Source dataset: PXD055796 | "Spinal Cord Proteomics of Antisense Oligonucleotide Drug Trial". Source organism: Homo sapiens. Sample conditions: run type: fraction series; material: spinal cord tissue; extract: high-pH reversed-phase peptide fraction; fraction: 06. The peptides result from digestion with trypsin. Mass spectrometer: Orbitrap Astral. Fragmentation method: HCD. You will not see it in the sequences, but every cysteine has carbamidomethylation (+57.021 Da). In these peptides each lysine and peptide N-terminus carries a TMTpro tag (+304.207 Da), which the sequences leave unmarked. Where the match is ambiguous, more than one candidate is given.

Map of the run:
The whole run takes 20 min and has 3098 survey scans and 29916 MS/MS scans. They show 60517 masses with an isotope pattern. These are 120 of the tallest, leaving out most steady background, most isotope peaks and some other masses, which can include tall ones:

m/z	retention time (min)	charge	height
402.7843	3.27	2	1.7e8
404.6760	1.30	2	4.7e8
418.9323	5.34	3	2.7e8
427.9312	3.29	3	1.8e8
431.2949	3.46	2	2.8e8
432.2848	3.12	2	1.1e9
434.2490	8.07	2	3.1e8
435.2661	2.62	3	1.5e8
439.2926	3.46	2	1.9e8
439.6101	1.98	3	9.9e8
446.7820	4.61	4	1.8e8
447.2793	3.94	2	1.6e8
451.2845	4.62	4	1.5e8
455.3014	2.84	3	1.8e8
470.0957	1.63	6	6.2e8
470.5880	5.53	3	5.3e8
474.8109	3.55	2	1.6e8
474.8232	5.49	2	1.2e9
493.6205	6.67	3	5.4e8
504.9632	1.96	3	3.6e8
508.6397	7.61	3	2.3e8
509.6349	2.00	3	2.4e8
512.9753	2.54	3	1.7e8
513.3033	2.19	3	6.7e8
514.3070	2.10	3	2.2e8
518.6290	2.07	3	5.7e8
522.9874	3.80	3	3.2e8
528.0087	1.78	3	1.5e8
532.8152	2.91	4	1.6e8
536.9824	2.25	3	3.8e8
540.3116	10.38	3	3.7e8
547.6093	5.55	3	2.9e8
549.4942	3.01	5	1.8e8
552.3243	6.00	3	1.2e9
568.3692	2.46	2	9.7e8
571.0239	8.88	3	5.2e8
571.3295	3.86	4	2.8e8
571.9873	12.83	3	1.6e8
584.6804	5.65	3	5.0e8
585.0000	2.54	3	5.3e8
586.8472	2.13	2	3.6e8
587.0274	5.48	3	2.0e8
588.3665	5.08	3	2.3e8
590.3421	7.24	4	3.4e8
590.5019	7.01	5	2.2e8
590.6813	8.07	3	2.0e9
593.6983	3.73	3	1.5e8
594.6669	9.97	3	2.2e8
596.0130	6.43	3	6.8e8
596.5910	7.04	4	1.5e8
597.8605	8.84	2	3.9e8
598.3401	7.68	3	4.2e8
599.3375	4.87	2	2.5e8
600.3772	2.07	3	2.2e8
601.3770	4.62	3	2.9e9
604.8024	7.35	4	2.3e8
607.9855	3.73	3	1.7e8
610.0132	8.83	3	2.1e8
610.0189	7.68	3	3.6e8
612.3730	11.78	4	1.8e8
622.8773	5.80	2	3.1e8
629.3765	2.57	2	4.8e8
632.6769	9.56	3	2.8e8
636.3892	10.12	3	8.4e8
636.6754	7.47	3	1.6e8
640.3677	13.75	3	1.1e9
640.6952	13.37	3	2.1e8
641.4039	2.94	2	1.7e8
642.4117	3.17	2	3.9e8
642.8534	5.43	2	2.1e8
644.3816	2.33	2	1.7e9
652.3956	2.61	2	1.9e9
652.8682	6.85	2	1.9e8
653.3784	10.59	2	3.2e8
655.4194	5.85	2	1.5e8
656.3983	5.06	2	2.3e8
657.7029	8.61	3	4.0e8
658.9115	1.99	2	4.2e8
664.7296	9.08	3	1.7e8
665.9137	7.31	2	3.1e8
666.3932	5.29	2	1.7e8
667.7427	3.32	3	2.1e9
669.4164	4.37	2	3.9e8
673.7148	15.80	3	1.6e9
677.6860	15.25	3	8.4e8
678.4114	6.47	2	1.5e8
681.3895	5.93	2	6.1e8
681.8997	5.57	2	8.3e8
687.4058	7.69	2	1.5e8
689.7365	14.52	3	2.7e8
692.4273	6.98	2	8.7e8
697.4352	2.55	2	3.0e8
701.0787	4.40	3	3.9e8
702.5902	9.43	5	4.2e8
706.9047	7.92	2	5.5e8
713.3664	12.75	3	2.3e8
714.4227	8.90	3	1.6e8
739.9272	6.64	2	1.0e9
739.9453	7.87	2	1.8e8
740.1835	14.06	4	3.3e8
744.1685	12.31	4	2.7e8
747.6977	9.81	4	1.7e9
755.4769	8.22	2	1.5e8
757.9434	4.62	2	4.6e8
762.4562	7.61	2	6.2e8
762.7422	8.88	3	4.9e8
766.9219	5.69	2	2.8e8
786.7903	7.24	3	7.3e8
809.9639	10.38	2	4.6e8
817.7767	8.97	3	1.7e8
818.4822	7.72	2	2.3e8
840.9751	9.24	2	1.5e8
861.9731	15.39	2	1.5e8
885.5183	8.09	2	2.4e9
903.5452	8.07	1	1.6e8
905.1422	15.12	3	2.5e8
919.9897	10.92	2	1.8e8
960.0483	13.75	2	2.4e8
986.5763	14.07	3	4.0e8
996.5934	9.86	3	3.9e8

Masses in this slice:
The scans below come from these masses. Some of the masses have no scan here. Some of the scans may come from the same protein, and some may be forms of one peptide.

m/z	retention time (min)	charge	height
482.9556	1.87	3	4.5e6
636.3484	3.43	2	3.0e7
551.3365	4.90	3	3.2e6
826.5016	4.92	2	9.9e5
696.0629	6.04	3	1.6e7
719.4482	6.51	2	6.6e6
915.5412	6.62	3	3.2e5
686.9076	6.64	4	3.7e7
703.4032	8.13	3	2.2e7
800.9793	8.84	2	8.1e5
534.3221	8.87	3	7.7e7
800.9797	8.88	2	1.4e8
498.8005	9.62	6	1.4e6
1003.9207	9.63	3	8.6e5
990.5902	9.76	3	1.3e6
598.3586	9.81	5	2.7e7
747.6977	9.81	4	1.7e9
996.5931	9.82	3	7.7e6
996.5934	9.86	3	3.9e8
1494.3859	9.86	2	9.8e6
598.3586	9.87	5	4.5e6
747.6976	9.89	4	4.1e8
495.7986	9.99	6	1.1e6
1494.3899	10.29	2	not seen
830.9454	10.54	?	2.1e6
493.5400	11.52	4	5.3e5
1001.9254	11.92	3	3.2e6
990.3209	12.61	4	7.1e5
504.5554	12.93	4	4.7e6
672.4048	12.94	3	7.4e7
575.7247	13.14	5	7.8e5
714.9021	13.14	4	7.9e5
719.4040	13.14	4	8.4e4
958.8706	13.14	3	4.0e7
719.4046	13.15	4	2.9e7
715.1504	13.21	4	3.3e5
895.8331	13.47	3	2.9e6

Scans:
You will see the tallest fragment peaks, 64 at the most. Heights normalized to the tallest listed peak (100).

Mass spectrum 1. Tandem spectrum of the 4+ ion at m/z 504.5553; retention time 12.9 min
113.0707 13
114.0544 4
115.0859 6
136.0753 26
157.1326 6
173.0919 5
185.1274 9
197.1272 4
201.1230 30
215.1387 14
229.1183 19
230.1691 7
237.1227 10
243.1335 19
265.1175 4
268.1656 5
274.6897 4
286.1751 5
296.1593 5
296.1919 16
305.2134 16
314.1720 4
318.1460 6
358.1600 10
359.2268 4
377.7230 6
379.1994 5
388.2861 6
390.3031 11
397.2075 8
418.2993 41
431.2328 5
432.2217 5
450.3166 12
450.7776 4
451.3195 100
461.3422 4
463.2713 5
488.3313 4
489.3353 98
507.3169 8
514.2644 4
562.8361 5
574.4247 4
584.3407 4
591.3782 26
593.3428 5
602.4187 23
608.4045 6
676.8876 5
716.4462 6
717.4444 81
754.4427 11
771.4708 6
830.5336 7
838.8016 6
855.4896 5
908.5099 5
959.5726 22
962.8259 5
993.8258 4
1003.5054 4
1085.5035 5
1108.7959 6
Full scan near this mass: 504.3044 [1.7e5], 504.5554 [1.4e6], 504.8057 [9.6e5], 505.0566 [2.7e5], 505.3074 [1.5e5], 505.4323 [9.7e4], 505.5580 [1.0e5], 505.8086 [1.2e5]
Putative peptide: LALDIEIATYR[Deamidated]K
Confidence in the match: 90%
Other contenders: n/a
Fragment matches: y1 (451.3195); b2 (489.3353); b4 (717.4444); b1 (418.2993); int LD-CO (201.1230); y2-NH3 (591.3782); imm. Y (136.0753); b3 (602.4187); b6 (959.5726); int LD (229.1183); int IE (243.1335); y2-NH3++ (296.1919); whole tag (305.2134); int IE-CO (215.1387); a1 (390.3031); y3-NH3 (754.4427); int TY-CO (237.1227); int DIE (358.1600); int AL (185.1274); b5 (830.5336); int AL-CO (157.1326); y3 (771.4708); y3-NH3++ (377.7230); y2 (608.4045); y4-NH3 (855.4896); y5-H2O++ (463.2713); int IAT (286.1751); y7++ (593.3428); int EIA-H2O (296.1593); int IAT-H2O (268.1656); int AT (173.0919); int EIA (314.1720); y7-H2O++ (584.3407); a2 (461.3422); a3 (574.4247); int TY (265.1175)

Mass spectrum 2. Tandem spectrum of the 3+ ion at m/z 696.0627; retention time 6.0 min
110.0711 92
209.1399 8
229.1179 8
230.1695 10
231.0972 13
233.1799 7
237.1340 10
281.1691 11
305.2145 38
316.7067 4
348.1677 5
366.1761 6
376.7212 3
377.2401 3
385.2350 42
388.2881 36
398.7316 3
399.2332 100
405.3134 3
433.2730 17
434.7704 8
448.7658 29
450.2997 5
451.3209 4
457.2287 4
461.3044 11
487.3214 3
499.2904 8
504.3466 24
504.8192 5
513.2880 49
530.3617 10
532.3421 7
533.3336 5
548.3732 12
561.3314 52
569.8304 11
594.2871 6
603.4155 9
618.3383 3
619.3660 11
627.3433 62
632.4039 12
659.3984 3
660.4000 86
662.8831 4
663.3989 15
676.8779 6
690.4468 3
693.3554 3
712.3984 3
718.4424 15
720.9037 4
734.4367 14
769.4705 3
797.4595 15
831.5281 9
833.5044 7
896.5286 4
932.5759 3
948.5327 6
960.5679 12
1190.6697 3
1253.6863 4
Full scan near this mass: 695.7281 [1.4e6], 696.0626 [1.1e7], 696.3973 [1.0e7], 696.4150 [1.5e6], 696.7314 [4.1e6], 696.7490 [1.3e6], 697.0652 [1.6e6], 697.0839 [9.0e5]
Putative peptide: QQVHVELDVAKPD
Confidence in the match: 99%
Other contenders: n/a
Fragment matches: b4++ (399.2332); imm. H (110.0711); b3 (660.4000); b8++ (627.3433); b2 (561.3314); b6++ (513.2880); whole tag (305.2145); b5++ (448.7658); int AK (504.3466); b1 (433.2730); int DVAK (718.4424); b4 (797.4595); y3 (663.3989); y4 (734.4367); y2 (231.0972); a3 (632.4039); b7++ (569.8304); int KP (530.3617); int VH (237.1340); int VAK (603.4155); int VE (229.1179); int VH-CO (209.1399); y5 (833.5044); y6 (948.5327); int HVE (366.1761); b9++ (676.8779); a2 (533.3336); int HVE-H2O (348.1677); int VELD (457.2287); b5 (896.5286); b8 (1253.6863); y8 (1190.6697); b8-H2O++ (618.3383); b10++ (712.3984)

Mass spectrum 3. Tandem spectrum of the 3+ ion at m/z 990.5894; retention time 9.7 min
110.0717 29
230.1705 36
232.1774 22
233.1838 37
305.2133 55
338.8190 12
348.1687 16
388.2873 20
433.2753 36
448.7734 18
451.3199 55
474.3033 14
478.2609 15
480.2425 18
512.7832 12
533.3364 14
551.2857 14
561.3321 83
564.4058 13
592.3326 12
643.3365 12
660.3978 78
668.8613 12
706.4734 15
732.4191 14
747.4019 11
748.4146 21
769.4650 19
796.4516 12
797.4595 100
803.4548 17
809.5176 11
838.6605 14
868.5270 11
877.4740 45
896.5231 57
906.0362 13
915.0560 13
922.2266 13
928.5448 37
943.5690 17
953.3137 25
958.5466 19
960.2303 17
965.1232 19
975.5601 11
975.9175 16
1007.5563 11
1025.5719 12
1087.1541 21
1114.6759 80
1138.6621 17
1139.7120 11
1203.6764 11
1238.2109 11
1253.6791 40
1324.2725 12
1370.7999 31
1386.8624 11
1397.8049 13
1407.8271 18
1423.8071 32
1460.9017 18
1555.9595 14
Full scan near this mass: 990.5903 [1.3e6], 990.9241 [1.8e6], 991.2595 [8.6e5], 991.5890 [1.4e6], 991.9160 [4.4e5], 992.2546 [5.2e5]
Putative peptide: QQVHVELDVAKPDLT[Dehydrated]AALK
Confidence in the match: 45%
Other contenders: QQVHVELDVAKPD[Dehydrated]LTAALK 45%
The site of the modification is ambiguous.
Fragment matches, taking the likeliest candidate: b4 (797.4595); b2 (561.3321); y8 (1114.6759); b3 (660.3978); b5 (896.5231); y1 (451.3199); whole tag (305.2133); b8 (1253.6791); b11++ (928.5448); b1 (433.2753); b10 (1423.8071); imm. H (110.0717); y15++ (1087.1541); a4 (769.4650); int PDLT[Dehydrated]A (480.2425); b5++ (448.7734); b7 (1138.6621); y4 (706.4734); int PDLT[Dehydrated]AA (551.2857); a2 (533.3364); y2 (564.4058); b6 (1025.5719); b17++ (1203.6764); a5 (868.5270); y10++ (809.5176); b6-H2O (1007.5563)

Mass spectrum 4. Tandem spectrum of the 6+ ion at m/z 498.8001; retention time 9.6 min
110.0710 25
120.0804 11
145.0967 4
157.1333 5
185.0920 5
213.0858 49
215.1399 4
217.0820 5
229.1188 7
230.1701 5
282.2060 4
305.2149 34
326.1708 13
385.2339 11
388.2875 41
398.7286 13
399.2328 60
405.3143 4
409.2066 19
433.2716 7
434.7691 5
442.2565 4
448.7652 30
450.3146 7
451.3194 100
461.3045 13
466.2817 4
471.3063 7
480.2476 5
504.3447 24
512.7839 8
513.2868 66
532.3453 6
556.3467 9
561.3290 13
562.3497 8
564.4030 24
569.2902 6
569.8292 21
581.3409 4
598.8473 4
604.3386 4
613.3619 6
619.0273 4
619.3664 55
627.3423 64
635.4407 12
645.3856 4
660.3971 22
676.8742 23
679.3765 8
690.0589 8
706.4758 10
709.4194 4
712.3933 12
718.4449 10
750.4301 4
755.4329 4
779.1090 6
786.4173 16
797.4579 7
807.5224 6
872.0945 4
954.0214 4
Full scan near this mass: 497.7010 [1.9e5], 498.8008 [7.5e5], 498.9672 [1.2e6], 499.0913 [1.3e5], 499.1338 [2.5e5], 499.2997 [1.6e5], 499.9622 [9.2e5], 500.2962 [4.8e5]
Against scan 2, the neutral mass is about 901.59 Da heavier. Recurring here: that scan's b4, b4++, b5++, b6++, b7++, b8++, b9++ and b10++.
Putative peptide: QQVHVELDVAKPDLTAALK
Confidence in the match: 99%
Other contenders: n/a
Fragment matches: y1 (451.3194); b6++ (513.2868); b8++ (627.3423); b4++ (399.2328); b11+++ (619.3664); int PD (213.0858); whole tag (305.2149); b5++ (448.7652); imm. H (110.0710); y2 (564.4030); int AK (504.3447); b9++ (676.8742); b3 (660.3971); b7++ (569.8292); b2 (561.3290); int PDL (326.1708); y3 (635.4407); b10++ (712.3933); int DVAK (718.4449); y4 (706.4758); b13+++ (690.0589); b4 (797.4579); int VE (229.1188); b1 (433.2716); int PDLTAA (569.2902); y5 (807.5224); int PD-CO (185.0920); int KPD (645.3856); int LT (215.1399)

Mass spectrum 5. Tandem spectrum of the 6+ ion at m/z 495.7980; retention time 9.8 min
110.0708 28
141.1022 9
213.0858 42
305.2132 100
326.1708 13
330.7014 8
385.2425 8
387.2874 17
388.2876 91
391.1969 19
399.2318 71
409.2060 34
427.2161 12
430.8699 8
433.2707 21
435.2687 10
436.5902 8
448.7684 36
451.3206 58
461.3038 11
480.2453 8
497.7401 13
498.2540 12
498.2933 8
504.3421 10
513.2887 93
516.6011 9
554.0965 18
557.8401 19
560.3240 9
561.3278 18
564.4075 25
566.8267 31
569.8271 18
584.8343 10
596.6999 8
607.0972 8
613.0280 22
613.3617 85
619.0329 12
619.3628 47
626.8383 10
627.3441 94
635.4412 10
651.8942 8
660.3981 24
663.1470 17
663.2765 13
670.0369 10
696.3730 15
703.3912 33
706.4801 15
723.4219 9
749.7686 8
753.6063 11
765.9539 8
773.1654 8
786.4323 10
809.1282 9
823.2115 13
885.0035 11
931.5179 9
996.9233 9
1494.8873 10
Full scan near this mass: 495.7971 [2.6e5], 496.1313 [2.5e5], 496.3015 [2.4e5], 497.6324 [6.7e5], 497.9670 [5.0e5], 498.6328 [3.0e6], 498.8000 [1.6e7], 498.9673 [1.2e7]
Against scan 4, this peptide measures about 18.01 Da lighter. Recurring here: scan 4's b6++, b7++, b8++, b11+++, y1, y2, y3 and y4.
Putative peptide: QQVHVELDVAKPDLT[Dehydrated]AALK
Confidence in the match: 50%
Other contenders: QQVHVELDVAKPD[Dehydrated]LTAALK 35%
The site of the modification is ambiguous.
Fragment matches, taking the likeliest candidate: whole tag (305.2132); b8++ (627.3441); b6++ (513.2887); b4++ (399.2318); y1 (451.3206); b11+++ (619.3628); int PD (213.0858); b5++ (448.7684); int PDLT[Dehydrated] (409.2060); b10-H2O++ (703.3912); imm. H (110.0708); y2 (564.4075); b3 (660.3981); b1 (433.2707); y8++ (557.8401); b2 (561.3278); b7++ (569.8271); y4 (706.4801); int PDL (326.1708); int AK (504.3421); y3 (635.4412); int PDLT[Dehydrated]A (480.2453)

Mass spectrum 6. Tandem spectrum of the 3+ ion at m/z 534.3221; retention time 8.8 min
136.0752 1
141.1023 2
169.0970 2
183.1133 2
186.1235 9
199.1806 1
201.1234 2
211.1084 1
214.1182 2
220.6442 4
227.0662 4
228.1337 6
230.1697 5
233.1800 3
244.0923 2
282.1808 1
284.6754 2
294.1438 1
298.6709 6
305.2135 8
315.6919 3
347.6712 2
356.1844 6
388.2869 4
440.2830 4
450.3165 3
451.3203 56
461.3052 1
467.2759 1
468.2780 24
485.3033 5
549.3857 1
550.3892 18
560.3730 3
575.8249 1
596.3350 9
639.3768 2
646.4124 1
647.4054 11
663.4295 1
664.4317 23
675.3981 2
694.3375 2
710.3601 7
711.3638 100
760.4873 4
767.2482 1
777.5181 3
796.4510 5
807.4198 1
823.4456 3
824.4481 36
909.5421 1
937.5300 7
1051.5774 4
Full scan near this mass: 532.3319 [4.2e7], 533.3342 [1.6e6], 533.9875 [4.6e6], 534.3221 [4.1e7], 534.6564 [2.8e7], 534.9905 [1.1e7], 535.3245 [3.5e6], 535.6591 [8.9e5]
Putative peptide: YQDLLNVK
Confidence in the match: 99%
Other contenders: n/a
Fragment matches: b3 (711.3638); y1 (451.3203); b4 (824.4481); b1 (468.2780); y3 (664.4317); y2 (550.3892); y3-NH3 (647.4054); b2 (596.3350); int NV-CO (186.1235); whole tag (305.2135); b5 (937.5300); int LN (228.1337); a4 (796.4510); y4-NH3 (760.4873); b6 (1051.5774); a1 (440.2830); y4 (777.5181); b3-NH3 (694.3375); int QD (244.0923); int NV (214.1182); b4-NH3 (807.4198); imm. Y (136.0752); a5 (909.5421)

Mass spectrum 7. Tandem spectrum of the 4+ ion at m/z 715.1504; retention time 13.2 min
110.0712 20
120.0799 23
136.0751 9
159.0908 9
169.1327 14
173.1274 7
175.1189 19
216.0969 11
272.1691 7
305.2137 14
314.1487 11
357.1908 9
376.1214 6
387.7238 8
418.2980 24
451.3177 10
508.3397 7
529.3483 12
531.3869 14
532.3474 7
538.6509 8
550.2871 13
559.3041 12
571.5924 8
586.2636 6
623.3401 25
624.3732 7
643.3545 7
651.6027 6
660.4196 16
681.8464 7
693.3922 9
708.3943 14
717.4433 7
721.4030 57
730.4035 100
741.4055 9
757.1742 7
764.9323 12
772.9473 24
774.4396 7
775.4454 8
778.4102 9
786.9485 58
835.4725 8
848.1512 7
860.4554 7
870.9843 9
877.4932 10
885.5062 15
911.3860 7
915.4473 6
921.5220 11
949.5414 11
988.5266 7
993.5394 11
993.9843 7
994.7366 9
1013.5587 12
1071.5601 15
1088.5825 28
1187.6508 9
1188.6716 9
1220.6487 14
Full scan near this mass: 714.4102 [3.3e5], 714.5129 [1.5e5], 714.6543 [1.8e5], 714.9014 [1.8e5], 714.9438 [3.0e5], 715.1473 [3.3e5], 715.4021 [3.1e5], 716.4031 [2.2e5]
Putative peptide: LLEGEENRITIPVQ[Ammonia-loss]TFSNLQIR
Confidence in the match: 40%
Other contenders: LLEGEENRITIPVQTFSN[Ammonia-loss]LQIR 30%
The site of the modification is ambiguous.
Fragment matches, taking the likeliest candidate: b10++ (730.4035); b11++ (786.9485); b10-H2O++ (721.4030); b8++ (623.3401); b1 (418.2980); imm. F (120.0799); y1 (175.1189); b3 (660.4196); b7-H2O (1071.5601); b2 (531.3869); y21++ (1220.6487); whole tag (305.2137); y4 (529.3483); y7 (877.4932); y13-H2O++ (741.4055); b12++ (835.4725); y7-NH3 (860.4554); b4 (717.4433); y11++ (643.3545)

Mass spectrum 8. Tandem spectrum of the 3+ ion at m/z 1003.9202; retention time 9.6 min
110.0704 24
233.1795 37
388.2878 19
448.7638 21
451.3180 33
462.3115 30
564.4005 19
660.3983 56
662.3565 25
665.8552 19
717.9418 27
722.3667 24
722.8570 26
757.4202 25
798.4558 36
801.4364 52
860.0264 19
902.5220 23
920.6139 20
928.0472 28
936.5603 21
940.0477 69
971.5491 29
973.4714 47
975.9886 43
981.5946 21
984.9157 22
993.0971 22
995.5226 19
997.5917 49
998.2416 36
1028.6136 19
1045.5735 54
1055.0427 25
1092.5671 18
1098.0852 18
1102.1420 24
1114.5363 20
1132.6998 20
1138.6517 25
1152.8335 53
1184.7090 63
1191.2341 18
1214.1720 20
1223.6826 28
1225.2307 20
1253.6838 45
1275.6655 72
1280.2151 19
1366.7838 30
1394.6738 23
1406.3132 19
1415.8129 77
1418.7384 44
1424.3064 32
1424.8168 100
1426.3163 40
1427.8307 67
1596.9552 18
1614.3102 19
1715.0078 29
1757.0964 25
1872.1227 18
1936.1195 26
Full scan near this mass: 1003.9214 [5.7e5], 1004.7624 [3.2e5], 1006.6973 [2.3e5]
Against scan 4, the neutral mass is about 21.98 Da heavier. Shared peaks include that scan's b3, b5++, y1 and y2.
Putative peptide: QQVHVELDVAKPDLTAALK plus a sodium ion in place of a proton (+21.982 Da), site not determined
Confidence in the match: 90%
Other contenders: n/a
Fragment matches: b3 (660.3983); b13++ (1045.5735); b8 (1253.6838); prec-NH3+++ (998.2416); y1 (451.3180); y12-NH3++ (928.0472); b17++ (1223.6826); b12-NH3 (1936.1195); b7 (1138.6517); y11 (1757.0964); imm. H (110.0704); b14++ (1102.1420); y13++ (993.0971); y12++ (936.5603); b5++ (448.7638); y6 (920.6139); y17++ (1225.2307); b18++ (1280.2151); y2 (564.4005); y12 (1872.1227)

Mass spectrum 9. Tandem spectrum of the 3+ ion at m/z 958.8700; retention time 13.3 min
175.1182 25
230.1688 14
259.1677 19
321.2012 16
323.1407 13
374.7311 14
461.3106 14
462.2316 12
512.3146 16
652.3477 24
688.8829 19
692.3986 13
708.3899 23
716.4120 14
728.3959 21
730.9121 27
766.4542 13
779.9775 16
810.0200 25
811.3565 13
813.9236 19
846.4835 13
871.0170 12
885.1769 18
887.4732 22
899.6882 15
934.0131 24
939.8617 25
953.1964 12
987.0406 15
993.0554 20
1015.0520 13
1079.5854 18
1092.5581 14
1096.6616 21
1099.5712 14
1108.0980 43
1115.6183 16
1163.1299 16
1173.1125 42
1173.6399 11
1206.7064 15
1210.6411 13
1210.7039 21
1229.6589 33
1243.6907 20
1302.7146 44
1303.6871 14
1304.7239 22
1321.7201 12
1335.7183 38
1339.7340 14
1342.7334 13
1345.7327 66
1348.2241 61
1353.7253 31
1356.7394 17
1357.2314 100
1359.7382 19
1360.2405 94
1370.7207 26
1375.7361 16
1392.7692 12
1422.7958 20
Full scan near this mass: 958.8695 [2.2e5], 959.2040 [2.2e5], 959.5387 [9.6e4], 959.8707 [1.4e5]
Putative peptide: LLEGEENRITIPVQTFSNLQIR
Confidence in the match: 90%
Other contenders: n/a
Fragment matches: y11 (1302.7146); y19++ (1108.0980); y1 (175.1182); y12++ (708.3899); y18++ (1079.5854); y4-NH3 (512.3146); y19-NH3++ (1099.5712); y17++ (1015.0520); b5 (846.4835); prec-NH3+++ (953.1964); b18++ (1173.6399)

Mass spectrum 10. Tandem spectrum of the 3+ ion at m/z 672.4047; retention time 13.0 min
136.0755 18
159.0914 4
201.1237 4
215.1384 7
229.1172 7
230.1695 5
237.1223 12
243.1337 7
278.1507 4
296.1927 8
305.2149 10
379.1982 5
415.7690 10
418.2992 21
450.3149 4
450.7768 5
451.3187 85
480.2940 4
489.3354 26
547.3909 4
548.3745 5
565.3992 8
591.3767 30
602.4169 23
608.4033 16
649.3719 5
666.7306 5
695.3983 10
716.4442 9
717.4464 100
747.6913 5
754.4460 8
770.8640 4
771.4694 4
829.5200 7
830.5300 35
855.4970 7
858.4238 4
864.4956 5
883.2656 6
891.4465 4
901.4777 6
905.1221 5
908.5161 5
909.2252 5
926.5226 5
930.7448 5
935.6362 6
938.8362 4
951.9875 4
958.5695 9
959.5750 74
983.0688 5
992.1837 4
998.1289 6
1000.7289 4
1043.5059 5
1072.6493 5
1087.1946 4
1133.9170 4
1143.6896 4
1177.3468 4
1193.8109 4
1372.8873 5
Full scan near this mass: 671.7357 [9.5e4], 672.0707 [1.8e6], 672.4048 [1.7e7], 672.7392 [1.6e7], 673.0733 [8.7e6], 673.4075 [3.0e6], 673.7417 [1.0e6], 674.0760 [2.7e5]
The same neutral mass as scan 1, in a different charge state and at about the same time. Recurring here: scan 1's b2, b3, b4, b5, b6, y1, y2 and y3.
Putative peptide: LALDIEIATYR[Deamidated]K
Confidence in the match: 90%
Other contenders: n/a
Fragment matches: b4 (717.4464); y1 (451.3187); b6 (959.5750); b5 (830.5300); y2-NH3 (591.3767); b2 (489.3354); b3 (602.4169); b1 (418.2992); imm. Y (136.0755); y2 (608.4033); whole tag (305.2149); y3-NH3 (754.4460); y2-NH3++ (296.1927); y4-NH3 (855.4970); int LD (229.1172); int IE (243.1337); int IE-CO (215.1384); b7 (1072.6493); y5-NH3 (926.5226); prec-NH3+++ (666.7306); int LD-CO (201.1237); y3 (771.4694); b8 (1143.6896)

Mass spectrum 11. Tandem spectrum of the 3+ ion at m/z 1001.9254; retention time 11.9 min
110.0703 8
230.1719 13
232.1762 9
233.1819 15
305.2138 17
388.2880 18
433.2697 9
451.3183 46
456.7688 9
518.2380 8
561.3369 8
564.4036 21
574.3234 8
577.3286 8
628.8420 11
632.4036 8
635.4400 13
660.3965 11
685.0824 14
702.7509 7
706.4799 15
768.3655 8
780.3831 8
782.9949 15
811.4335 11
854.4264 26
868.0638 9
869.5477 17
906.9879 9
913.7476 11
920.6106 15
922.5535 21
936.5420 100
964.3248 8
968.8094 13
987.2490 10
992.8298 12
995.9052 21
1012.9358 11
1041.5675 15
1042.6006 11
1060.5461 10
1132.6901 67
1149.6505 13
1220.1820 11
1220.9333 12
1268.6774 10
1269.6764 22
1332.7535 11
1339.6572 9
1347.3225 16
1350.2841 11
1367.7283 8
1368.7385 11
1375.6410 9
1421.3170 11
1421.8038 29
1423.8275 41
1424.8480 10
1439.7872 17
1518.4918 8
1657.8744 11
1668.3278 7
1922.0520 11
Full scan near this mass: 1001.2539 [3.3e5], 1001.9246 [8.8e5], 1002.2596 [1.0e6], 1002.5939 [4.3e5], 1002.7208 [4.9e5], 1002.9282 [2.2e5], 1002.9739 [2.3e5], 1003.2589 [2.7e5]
Relative to scan 4, the neutral mass is about 16.00 Da heavier. Shared peaks include that scan's b1, b2, b3, y1, y2, y3 and y4. Shifted by that mass, divided by the ion's charge: that scan's b5++ to 456.7688.
Putative peptide: QQVH[Oxidation]VELDVAKPDLTAALK
Confidence in the match: 70%
Other contenders: n/a
Fragment matches: b11++ (936.5420); y8 (1132.6901); y1 (451.3183); b8 (1269.6764); prec-H2O+++ (995.9052); y2 (564.4036); b10 (1439.7872); whole tag (305.2138); y4 (706.4799); b6 (1041.5675); y9++ (782.9949); y6 (920.6106); b15++ (1149.6505); y3 (635.4400); b3 (660.3965); b13++ (1042.6006); b9 (1368.7385); y11++ (868.0638); b1 (433.2697); b5++ (456.7688); imm. H (110.0703); a3 (632.4036); b2 (561.3369)

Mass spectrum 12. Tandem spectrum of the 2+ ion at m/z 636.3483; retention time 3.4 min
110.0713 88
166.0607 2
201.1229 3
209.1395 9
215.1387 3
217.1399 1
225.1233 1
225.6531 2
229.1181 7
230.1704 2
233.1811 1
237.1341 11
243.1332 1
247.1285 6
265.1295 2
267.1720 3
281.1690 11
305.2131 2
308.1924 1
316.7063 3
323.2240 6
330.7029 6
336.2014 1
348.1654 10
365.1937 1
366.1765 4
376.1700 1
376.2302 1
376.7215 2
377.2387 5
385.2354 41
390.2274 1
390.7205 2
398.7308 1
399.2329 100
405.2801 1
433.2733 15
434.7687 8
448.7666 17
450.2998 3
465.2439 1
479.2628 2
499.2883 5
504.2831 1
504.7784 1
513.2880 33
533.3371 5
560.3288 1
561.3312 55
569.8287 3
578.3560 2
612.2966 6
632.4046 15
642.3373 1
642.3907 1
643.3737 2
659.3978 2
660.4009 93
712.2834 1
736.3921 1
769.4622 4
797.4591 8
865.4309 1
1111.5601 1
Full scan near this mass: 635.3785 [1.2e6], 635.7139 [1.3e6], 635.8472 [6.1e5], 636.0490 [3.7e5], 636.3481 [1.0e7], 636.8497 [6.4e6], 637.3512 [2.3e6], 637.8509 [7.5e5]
Compared with scan 2, the neutral mass is about 814.48 Da lighter. Recurring here: that scan's b1, b2, b3, b4, b4++, b5++, b6++ and b7++.
Putative peptide: QQVHVELD
Confidence in the match: 99%
Other contenders: n/a
Fragment matches: b4++ (399.2329); b3 (660.4009); imm. H (110.0713); b2 (561.3312); b6++ (513.2880); b5++ (448.7666); a3 (632.4046); b1 (433.2733); int VH (237.1341); int HVE-H2O (348.1654); int VH-CO (209.1395); b4 (797.4591); y2-H2O (229.1181); y5 (612.2966); y2 (247.1285); a2 (533.3371); a4 (769.4622); int HVE (366.1765); int EL-CO (215.1387); b7++ (569.8287); whole tag (305.2131); b3-NH3 (643.3737); b4-NH3++ (390.7205); int HVEL (479.2628); int VHVE (465.2439); int QVH (365.1937); int EL (243.1332); int VHV (336.2014); a1 (405.2801); b3-H2O (642.3907); b6-NH3++ (504.7784); b6-H2O++ (504.2831); b4-H2O++ (390.2274); y3 (376.1700); int EL-H2O (225.1233)

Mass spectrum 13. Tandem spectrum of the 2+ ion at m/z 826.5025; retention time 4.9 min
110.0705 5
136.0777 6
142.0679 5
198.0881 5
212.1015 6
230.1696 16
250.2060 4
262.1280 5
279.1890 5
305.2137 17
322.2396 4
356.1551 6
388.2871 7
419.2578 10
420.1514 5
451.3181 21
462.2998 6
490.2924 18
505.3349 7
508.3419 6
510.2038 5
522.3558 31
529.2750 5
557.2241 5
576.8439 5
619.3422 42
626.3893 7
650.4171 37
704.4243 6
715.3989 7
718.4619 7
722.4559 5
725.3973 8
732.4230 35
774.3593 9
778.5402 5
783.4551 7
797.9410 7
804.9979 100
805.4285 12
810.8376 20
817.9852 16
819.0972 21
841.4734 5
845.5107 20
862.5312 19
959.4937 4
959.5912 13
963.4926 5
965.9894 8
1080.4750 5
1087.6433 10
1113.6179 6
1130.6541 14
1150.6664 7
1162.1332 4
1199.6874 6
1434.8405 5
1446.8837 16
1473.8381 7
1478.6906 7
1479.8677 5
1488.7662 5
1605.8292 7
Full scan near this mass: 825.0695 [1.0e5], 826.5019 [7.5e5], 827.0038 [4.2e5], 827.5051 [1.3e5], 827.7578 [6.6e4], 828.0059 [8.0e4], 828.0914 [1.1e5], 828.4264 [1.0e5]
Putative peptide: NAELLRQ[Deamidated]AK
Confidence in the match: 90%
Other contenders: n/a
Fragment matches: b3 (619.3422); b4 (732.4230); y2 (522.3558); y1 (451.3181); b5 (845.5107); b2 (490.2924); whole tag (305.2137); prec-NH3++ (817.9852); b7 (1130.6541); b1 (419.2578); b4-NH3 (715.3989); y2-NH3 (505.3349); a4 (704.4243); a2 (462.2998); b7-NH3 (1113.6179)

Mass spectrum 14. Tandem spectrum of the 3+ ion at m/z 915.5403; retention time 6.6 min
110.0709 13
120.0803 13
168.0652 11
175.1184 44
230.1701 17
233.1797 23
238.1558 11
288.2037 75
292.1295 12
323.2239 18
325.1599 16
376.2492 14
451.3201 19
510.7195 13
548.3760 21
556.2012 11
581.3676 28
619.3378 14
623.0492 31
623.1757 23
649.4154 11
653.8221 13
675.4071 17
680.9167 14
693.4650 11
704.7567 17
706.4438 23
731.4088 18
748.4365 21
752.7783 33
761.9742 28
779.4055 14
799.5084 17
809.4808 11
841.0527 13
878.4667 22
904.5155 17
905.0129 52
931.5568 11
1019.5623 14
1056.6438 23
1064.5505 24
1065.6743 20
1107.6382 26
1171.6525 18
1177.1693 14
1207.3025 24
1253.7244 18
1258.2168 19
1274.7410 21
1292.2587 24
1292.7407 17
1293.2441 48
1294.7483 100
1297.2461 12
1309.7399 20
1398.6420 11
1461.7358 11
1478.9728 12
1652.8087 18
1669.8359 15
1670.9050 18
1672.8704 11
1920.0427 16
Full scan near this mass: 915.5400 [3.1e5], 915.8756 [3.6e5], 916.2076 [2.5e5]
Putative peptide: AKEPTKLADVYQAELR
Confidence in the match: 90%
Other contenders: n/a
Fragment matches: y2 (288.2037); y1 (175.1184); y9 (1064.5505); b11-NH3++ (1056.6438); y7 (878.4667); y13++ (904.5155); y14-NH3 (1920.0427); y6 (779.4055); b1 (376.2492); b7++ (841.0527)

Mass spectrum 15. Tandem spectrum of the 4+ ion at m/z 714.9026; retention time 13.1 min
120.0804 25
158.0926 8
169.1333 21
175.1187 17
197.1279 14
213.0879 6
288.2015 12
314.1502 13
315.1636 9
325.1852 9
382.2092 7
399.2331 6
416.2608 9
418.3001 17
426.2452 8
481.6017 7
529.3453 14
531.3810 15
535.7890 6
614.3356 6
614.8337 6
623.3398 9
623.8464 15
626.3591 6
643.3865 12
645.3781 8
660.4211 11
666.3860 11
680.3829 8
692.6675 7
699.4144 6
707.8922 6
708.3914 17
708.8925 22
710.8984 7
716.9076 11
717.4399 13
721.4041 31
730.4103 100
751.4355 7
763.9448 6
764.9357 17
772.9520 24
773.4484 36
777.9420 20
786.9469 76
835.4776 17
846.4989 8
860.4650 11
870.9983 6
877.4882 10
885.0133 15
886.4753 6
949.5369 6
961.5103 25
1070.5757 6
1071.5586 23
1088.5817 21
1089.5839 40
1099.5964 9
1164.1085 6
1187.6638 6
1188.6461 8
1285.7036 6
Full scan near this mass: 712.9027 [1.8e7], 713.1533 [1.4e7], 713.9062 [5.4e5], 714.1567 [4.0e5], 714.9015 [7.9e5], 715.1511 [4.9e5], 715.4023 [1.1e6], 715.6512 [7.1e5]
Relative to scan 9, this peptide measures about 18.01 Da lighter. Recurring here: scan 9's b5 and y1. Moved by the same mass, divided by the ion's charge: that scan's y18++ to 1070.5757.
Putative peptide: LLEGEENRITIPVQT[Dehydrated]FSNLQIR
Confidence in the match: 60%
Other contenders: LLEGEE[Dehydrated]NRITIPVQTFSNLQIR 15%; LLEGEENRIT[Dehydrated]IPVQTFSNLQIR 5%
The site of the modification is ambiguous.
Fragment matches, taking the likeliest candidate: y6 (730.4103); b11++ (786.9469); b7 (1089.5839); b10-H2O++ (721.4041); imm. F (120.0804); b7-H2O (1071.5586); int PV-CO (169.1333); y9 (1088.5817); b11-H2O++ (777.9420); y1 (175.1187); b1 (418.3001); b12++ (835.4776); b13++ (885.0133); b2 (531.3810); int PV (197.1279); y4 (529.3453); b4 (717.4399); y2 (288.2015); y5 (643.3865); y7-NH3 (860.4650); b3 (660.4211); y7 (877.4882); b8++ (623.3398); int SNL (315.1636); y3 (416.2608); int PVQ (325.1852); b5 (846.4989); y1-NH3 (158.0926); y9-H2O++ (535.7890); y10 (1187.6638); b8-NH3++ (614.8337); y5-NH3 (626.3591); b8-H2O++ (614.3356); y18++ (1070.5757); y3-NH3 (399.2331)

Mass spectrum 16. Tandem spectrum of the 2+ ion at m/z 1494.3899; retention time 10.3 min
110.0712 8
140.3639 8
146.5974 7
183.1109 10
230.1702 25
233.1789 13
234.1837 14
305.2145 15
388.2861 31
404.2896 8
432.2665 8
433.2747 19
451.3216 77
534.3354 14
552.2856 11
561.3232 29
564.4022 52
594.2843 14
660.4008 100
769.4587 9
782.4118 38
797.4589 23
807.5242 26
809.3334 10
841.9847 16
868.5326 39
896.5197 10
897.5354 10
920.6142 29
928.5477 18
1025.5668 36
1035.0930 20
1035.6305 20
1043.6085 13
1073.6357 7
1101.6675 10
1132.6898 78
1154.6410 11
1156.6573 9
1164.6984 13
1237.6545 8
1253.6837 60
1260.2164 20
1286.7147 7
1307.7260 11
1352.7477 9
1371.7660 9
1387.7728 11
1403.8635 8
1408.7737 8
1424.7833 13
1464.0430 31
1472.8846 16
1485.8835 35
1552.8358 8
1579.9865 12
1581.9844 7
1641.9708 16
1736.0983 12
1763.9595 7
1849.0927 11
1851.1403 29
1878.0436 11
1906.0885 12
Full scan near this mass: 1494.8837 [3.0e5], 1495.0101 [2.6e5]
The same neutral mass as scan 4, at another charge. Shared peaks include that scan's b1, b2, b3, b4, y1, y2 and y5.
Putative peptide: QQVHVELDVAKPDLTAALK
Confidence in the match: 99%
Other contenders: n/a
Fragment matches: b3 (660.4008); y8 (1132.6898); y1 (451.3216); b8 (1253.6837); y2 (564.4022); a5 (868.5326); b6 (1025.5668); prec-NH3++ (1485.8835); y6 (920.6142); b2 (561.3232); y5 (807.5242); b4 (797.4589); b18-H2O++ (1260.2164); y7 (1035.6305); b1 (433.2747); b11++ (928.5477); whole tag (305.2145); y16++ (1164.6984); b5 (896.5197); b9 (1352.7477); a4 (769.4587); imm. H (110.0712)

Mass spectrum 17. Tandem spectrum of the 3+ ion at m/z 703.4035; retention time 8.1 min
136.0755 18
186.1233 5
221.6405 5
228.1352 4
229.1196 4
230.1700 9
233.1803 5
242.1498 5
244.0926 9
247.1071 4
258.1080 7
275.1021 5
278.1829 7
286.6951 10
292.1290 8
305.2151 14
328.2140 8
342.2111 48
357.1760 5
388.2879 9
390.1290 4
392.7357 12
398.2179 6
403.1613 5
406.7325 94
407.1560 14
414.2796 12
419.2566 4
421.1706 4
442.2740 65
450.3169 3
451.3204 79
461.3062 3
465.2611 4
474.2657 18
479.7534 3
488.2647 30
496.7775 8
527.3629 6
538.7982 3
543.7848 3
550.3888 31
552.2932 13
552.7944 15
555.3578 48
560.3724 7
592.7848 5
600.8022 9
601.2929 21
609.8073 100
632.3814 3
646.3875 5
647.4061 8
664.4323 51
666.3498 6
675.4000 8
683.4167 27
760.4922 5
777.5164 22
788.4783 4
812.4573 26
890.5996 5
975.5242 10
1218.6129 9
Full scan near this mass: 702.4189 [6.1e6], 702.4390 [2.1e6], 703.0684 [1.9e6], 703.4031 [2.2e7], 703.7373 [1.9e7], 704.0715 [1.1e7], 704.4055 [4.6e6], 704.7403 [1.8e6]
Against scan 6, this peptide measures about 507.24 Da heavier. The peaks in common include scan 6's y1, y2, y3 and y4. Shifted by that mass: that scan's b1 to 975.5242 (b5 here), b3 to 1218.6129 (b7 here).
Putative peptide: HLQEYQDLLNVK
Confidence in the match: 99%
Other contenders: n/a
Fragment matches: b7++ (609.8073); b4++ (406.7325); y1 (451.3204); b1 (442.2740); y3 (664.4323); b2 (555.3578); b3++ (342.2111); y2 (550.3888); b5++ (488.2647); b3 (683.4167); b4 (812.4573); y4 (777.5164); b7-NH3++ (601.2929); imm. Y (136.0755); b6++ isotope (552.7944); int YQD (407.1560); whole tag (305.2151); b6++ (552.2932); a1 (414.2796); b5 (975.5242); int QD (244.0926); b7 (1218.6129); b7-H2O++ (600.8022); int YQ (292.1290); y3-NH3 (647.4061); int QE (258.1080); b2++ (278.1829); b8++ (666.3498); b4-NH3++ (398.2179); a2 (527.3629); int QEY-H2O (403.1613); y4-NH3 (760.4922); y5 (890.5996); int LQ (242.1498); b1++ (221.6405); int QDL (357.1760); int LN (228.1352); int DL (229.1196); int QEY (421.1706); b6-NH3++ (543.7848); b5-NH3++ (479.7534)

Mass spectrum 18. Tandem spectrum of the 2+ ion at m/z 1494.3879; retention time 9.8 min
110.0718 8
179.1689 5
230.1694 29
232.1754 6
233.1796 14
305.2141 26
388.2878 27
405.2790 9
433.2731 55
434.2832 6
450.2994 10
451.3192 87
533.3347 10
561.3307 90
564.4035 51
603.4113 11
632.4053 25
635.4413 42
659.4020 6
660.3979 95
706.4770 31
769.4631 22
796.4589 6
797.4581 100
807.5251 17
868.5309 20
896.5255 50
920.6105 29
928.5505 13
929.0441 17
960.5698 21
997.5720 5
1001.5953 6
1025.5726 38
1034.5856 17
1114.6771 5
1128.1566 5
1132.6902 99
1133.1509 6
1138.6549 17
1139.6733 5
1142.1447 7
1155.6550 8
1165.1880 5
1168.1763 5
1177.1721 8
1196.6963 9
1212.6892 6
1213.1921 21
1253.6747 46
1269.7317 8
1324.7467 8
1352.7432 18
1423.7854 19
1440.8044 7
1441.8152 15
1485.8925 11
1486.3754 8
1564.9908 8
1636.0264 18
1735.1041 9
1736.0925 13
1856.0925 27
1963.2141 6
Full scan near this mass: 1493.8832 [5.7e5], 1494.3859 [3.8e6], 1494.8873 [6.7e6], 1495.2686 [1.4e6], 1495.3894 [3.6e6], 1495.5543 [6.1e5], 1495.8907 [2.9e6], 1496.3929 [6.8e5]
Same precursor as scan 16. The peaks in common include scan 16's b8, b9, b11++, y1, y2, y5, y6 and y8.
Putative peptide: QQVHVELDVAKPDLTAALK
Confidence in the match: 99%
Other contenders: n/a
Fragment matches: b4 (797.4581); y8 (1132.6902); b3 (660.3979); b2 (561.3307); y1 (451.3192); b1 (433.2731); y2 (564.4035); b5 (896.5255); b8 (1253.6747); y3 (635.4413); b6 (1025.5726); y4 (706.4770); y6 (920.6105); b11 (1856.0925); whole tag (305.2141); a3 (632.4053); a4 (769.4631); a5 (868.5309); b10 (1423.7854); b9 (1352.7432); y10 (1636.0264); y5 (807.5251); b13++ (1034.5856); b11++ isotope (929.0441); b7 (1138.6549); b11++ (928.5505); int VAK (603.4113); a2 (533.3347); y11 (1735.1041); a1 (405.2790); y9 (1564.9908); b16++ (1177.1721); y18-NH3++ (1269.7317); imm. H (110.0718); a9 (1324.7467); y13 (1963.2141); b17++ (1212.6892); b16-H2O++ (1168.1763); a6 (997.5720); y8-H2O (1114.6771)

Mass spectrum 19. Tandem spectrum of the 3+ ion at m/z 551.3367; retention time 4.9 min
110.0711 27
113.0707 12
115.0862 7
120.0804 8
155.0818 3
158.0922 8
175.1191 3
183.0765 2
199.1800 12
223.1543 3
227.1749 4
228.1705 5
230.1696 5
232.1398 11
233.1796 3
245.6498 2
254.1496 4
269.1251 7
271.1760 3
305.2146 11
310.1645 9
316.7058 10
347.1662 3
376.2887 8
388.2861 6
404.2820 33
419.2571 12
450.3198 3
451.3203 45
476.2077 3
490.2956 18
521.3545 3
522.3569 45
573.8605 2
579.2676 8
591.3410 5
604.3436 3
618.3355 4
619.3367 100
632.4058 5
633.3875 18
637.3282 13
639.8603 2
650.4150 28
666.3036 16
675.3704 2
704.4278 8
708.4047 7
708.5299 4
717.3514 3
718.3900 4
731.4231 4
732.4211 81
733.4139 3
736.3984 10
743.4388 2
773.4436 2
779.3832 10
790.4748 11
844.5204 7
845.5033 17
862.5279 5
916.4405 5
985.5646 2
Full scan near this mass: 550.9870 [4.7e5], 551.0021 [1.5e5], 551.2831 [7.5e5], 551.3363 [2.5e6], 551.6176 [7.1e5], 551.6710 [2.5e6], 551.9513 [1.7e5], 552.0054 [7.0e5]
Same neutral mass as scan 13, in a different charge state and at about the same time. Shared peaks include that scan's b1, b2, b3, b4, b5, y1 and y2.
Putative peptide: NAELLRQ[Deamidated]AK
Confidence in the match: 65%
Other contenders: NAELLRQAK as its M+1 isotope 25%
A deamidated peptide is hard to tell from a heavier isotope of the unmodified one.
Fragment matches, taking the likeliest candidate: b3 (619.3367); b4 (732.4211); y1 (451.3203); y2 (522.3569); b2 (490.2956); y3-H2O (633.3875); b5 (845.5033); int LL-CO (199.1800); b1 (419.2571); y4-NH3 (790.4748); whole tag (305.2146); a4 (704.4278); a3 (591.3410); int LL (227.1749)

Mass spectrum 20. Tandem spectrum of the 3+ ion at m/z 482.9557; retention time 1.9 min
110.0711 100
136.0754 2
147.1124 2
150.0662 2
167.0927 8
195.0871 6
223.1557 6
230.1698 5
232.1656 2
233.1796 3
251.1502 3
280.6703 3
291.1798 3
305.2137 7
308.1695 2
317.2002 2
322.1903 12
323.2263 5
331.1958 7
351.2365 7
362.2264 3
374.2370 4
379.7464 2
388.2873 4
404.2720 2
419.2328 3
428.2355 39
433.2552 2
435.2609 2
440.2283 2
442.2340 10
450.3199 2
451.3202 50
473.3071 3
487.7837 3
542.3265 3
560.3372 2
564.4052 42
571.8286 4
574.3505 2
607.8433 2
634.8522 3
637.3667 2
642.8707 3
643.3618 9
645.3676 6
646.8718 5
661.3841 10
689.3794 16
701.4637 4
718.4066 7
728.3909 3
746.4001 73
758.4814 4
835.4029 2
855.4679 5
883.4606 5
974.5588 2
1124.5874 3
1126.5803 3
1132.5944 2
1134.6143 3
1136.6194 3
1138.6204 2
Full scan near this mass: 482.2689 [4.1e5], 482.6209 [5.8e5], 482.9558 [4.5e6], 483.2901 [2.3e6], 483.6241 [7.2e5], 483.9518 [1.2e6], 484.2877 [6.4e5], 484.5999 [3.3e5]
Putative peptide: S[Dehydrated]VSEGHLK
Confidence in the match: 90%
Other contenders: n/a
Fragment matches: imm. H (110.0711); b5 (746.4001); y1 (451.3202); y2 (564.4052); b4 (689.3794); a4 (661.3841); b6++ (442.2340); int GH-CO (167.0927); a5 (718.4066); whole tag (305.2137); y3++ (351.2365); int GH (195.0871); int HL-CO (223.1557); b6 (883.4606); a6 (855.4679); y3 (701.4637); b1 (374.2370); y4 (758.4814); b3-H2O (542.3265); int HL (251.1502); b2 (473.3071); y6++ (487.7837); b5-H2O (728.3909); b3 (560.3372); y4++ (379.7464); y5-H2O++ (435.2609); int GHL (308.1695); y6 (974.5588)

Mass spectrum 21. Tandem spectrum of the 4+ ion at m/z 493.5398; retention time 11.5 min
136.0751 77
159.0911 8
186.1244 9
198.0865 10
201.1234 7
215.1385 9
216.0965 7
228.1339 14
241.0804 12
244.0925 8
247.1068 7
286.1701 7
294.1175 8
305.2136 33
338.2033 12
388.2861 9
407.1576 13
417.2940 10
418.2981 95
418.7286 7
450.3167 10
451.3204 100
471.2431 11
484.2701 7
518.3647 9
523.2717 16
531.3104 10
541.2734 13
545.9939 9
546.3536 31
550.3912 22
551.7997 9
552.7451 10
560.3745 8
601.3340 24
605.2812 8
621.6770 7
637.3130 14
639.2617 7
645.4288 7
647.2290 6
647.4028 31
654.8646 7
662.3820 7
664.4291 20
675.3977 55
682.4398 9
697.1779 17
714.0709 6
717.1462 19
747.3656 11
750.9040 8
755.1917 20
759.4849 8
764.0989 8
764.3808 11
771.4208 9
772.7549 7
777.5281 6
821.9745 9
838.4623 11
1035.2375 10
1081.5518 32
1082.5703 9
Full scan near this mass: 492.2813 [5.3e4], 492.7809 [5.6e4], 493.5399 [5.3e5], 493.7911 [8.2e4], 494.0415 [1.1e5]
Compared with scan 17, the neutral mass is about 137.06 Da lighter. Shared peaks include that scan's y1, y2, y3 and y4. Shifted by that mass: scan 17's b2 to 418.2981 (b1 here), b3 to 546.3536 (b2 here), b4 to 675.3977 (b3 here), b5 to 838.4623 (b4 here), b7 to 1081.5518 (b6 here).
Putative peptide: LQEYQDLLNVK
Confidence in the match: 99%
Other contenders: n/a
Fragment matches: y1 (451.3204); b1 (418.2981); imm. Y (136.0751); b3 (675.3977); whole tag (305.2136); b6 (1081.5518); b2 (546.3536); a3 (647.4028); y2 (550.3912); y3 (664.4291); int LN (228.1339); int YQD (407.1576); b4 (838.4623); a2 (518.3647); int QD (244.0925); int QD-CO (216.0965); y4 (777.5281)

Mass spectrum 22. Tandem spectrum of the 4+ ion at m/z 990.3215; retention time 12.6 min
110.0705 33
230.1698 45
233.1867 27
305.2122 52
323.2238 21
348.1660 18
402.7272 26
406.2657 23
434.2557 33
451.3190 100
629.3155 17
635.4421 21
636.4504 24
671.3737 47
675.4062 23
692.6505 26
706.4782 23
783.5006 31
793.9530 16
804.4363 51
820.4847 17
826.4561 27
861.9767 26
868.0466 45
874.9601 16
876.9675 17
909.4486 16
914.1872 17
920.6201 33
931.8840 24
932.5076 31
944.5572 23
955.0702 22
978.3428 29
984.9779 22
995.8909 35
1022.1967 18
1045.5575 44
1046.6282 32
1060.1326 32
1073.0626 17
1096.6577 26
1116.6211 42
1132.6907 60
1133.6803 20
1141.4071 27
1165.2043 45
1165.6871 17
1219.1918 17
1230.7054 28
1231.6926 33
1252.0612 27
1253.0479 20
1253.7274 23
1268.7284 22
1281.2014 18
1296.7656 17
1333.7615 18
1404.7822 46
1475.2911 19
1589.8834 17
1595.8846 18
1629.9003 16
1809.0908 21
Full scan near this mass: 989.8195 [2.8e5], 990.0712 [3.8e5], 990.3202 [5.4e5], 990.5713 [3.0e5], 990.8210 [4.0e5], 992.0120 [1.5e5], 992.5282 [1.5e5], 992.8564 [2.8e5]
Putative peptide: ELQEQLARQQ[Deamidated]VHVELDVAKPDLTAALK as its M+2 isotope
Confidence in the match: 45%
Other contenders: ELQEQLARQ[Deamidated]QVHVELDVAKPDLTAALK as its M+2 isotope 35%; ELQEQLARQQVHVELDVAKPDLTAALK as its M+3 isotope 10%
A deamidated peptide is hard to tell from a heavier isotope of the unmodified one.
Fragment matches, taking the likeliest candidate: y1 (451.3190); y8 (1132.6907); whole tag (305.2122); b4 (804.4363); y11++ (868.0466); b15-NH3++ (1045.5575); b7 (1116.6211); imm. H (110.0705); y6 (920.6201); b1 (434.2557); y14++ (1046.6282); b5 (932.5076); y3 isotope (636.4504); y4 (706.4782); b3 (675.4062); a1 (406.2657); y3 (635.4421); y19-H2O++ (1333.7615); b12-NH3++ (874.9601)

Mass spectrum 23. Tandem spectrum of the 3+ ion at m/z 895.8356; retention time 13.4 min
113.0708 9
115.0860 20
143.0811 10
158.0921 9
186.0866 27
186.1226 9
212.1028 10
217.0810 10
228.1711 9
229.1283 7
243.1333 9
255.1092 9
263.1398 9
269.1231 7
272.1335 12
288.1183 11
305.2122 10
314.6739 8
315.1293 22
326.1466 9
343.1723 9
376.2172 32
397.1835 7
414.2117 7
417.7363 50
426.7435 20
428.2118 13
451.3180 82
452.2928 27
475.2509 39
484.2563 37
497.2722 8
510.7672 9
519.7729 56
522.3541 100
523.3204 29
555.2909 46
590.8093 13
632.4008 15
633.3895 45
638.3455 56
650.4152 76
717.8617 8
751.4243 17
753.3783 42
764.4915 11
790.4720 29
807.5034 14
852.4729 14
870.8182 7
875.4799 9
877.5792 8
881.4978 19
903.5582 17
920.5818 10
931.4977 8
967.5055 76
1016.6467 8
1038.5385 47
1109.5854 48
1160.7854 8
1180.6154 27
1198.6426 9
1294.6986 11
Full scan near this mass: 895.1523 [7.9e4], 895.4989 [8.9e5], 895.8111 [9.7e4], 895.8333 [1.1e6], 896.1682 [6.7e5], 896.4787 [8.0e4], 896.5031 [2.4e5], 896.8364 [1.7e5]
Putative peptide: FADLTDAAARNAELLRQ[Deamidated]AK as its M+2 isotope
Confidence in the match: 90%
Other contenders: n/a
Fragment matches: y2 (522.3541); y1 (451.3180); b6 (967.5055); b3 (638.3455); b8 (1109.5854); b7 (1038.5385); y3-H2O (633.3895); y4-NH3 (790.4720); b2 (523.3204); b9 (1180.6154); int NAE (315.1293); b4 (751.4243); y5-NH3 (903.5582); b5 (852.4729); y4 (807.5034); int NAEL (428.2118); int TDA (288.1183); y5 (920.5818); whole tag (305.2122); y6-NH3 (1016.6467)

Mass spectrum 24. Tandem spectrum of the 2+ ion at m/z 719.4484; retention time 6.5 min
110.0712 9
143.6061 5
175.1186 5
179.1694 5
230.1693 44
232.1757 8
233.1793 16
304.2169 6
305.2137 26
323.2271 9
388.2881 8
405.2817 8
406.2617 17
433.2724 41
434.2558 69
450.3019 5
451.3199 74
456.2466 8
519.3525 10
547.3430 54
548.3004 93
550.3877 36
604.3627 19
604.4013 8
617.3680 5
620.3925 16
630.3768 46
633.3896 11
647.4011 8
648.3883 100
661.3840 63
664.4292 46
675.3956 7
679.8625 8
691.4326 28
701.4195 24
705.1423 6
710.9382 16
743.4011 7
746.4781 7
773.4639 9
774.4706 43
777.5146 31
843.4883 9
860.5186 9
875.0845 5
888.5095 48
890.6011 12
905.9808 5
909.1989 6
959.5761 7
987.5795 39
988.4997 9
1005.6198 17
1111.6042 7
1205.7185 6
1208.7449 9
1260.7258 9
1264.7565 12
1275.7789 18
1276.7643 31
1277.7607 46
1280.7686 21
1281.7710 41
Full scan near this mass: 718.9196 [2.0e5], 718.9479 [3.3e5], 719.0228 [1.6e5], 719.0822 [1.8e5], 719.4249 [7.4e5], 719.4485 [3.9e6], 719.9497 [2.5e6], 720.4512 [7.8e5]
Compared with scan 6, this peptide measures about 163.06 Da lighter. Shared peaks include scan 6's y1, y2, y3 and y4. Shifted by that mass: scan 6's b2 to 433.2724 (b1 here), b3 to 548.3004 (b2 here), b4 to 661.3840 (b3 here), b5 to 774.4706 (b4 here), b6 to 888.5095 (b5 here).
Putative peptide: QDLLNVK
Confidence in the match: 99%
Other contenders: n/a
Fragment matches: b2 (548.3004); y1 (451.3199); b3 (661.3840); b5 (888.5095); y3 (664.4292); b4 (774.4706); b1 (433.2724); b6 (987.5795); y2 (550.3877); y4 (777.5146); whole tag (305.2137); y6 (1005.6198); prec-NH3++ (710.9382); y5 (890.6011); a3 (633.3896); a5 (860.5186); y3-NH3 (647.4011); a1 (405.2817); int DLLN (456.2466); a4 (746.4781)

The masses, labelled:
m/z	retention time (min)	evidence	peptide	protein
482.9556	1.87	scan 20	S[Dehydrated]VSEGHLK	GFAP
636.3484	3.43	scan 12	QQVHVELD	GFAP
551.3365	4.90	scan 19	NAELLRQ[Deamidated]AK (uncertain)	GFAP
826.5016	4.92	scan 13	NAELLRQ[Deamidated]AK	GFAP
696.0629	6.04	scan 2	QQVHVELDVAKPD	GFAP
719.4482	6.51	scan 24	QDLLNVK	GFAP (or a close relative)
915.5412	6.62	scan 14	AKEPTKLADVYQAELR	GFAP
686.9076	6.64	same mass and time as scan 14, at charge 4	AKEPTKLADVYQAELR	GFAP
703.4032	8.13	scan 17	HLQEYQDLLNVK	GFAP
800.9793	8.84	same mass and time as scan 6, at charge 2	YQDLLNVK	GFAP (or a close relative)
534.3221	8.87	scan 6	YQDLLNVK	GFAP (or a close relative)
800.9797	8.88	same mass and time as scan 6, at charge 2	YQDLLNVK	GFAP (or a close relative)
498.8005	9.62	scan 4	QQVHVELDVAKPDLTAALK	GFAP
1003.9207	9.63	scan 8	QQVHVELDVAKPDLTAALK plus a sodium ion in place of a proton (+21.982 Da), site not determined	GFAP
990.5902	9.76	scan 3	QQVHVELDVAKPDLT[Dehydrated]AALK (site uncertain)	GFAP
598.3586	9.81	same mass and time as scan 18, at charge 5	QQVHVELDVAKPDLTAALK	GFAP
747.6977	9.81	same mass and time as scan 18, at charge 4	QQVHVELDVAKPDLTAALK	GFAP
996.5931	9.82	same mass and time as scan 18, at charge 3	QQVHVELDVAKPDLTAALK	GFAP
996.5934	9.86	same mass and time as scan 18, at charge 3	QQVHVELDVAKPDLTAALK	GFAP
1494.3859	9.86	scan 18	QQVHVELDVAKPDLTAALK	GFAP
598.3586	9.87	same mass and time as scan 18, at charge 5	QQVHVELDVAKPDLTAALK	GFAP
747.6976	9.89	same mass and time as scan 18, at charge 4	QQVHVELDVAKPDLTAALK	GFAP
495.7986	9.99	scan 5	QQVHVELDVAKPDLT[Dehydrated]AALK (site uncertain)	GFAP
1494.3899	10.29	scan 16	QQVHVELDVAKPDLTAALK	GFAP
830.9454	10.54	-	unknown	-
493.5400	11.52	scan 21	LQEYQDLLNVK	GFAP
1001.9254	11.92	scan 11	QQVH[Oxidation]VELDVAKPDLTAALK (uncertain)	GFAP, if the peptide is right
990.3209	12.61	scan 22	ELQEQLARQQ[Deamidated]VHVELDVAKPDLTAALK as its M+2 isotope (uncertain)	GFAP
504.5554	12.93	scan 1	LALDIEIATYR[Deamidated]K	GFAP (or a close relative)
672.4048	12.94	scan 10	LALDIEIATYR[Deamidated]K	GFAP (or a close relative)
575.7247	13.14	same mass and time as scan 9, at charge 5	LLEGEENRITIPVQTFSNLQIR	GFAP
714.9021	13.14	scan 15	LLEGEENRITIPVQT[Dehydrated]FSNLQIR (uncertain)	GFAP, if the peptide is right
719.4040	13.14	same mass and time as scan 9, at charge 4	LLEGEENRITIPVQTFSNLQIR	GFAP
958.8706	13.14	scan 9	LLEGEENRITIPVQTFSNLQIR	GFAP
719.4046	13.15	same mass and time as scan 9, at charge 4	LLEGEENRITIPVQTFSNLQIR	GFAP
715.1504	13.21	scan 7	LLEGEENRITIPVQ[Ammonia-loss]TFSNLQIR (only a guess)	GFAP, if the peptide is right
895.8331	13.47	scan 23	FADLTDAAARNAELLRQ[Deamidated]AK as its M+2 isotope	GFAP

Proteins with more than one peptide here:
- Scans 1, 2, 3, 4, 5, 6, 8, 9, 10, 12, 13, 14, 16, 17, 18, 19, 20, 21, 22, 23 and 24: 14 peptides of Glial fibrillary acidic protein (GFAP, P14136). These scans cover residues 106-121, 210-236, 261-279, 345-390 and 398-405 of its 432 residues. 3 of the peptides could also come from a close relative. Scans 7, 11 and 15 may belong here too.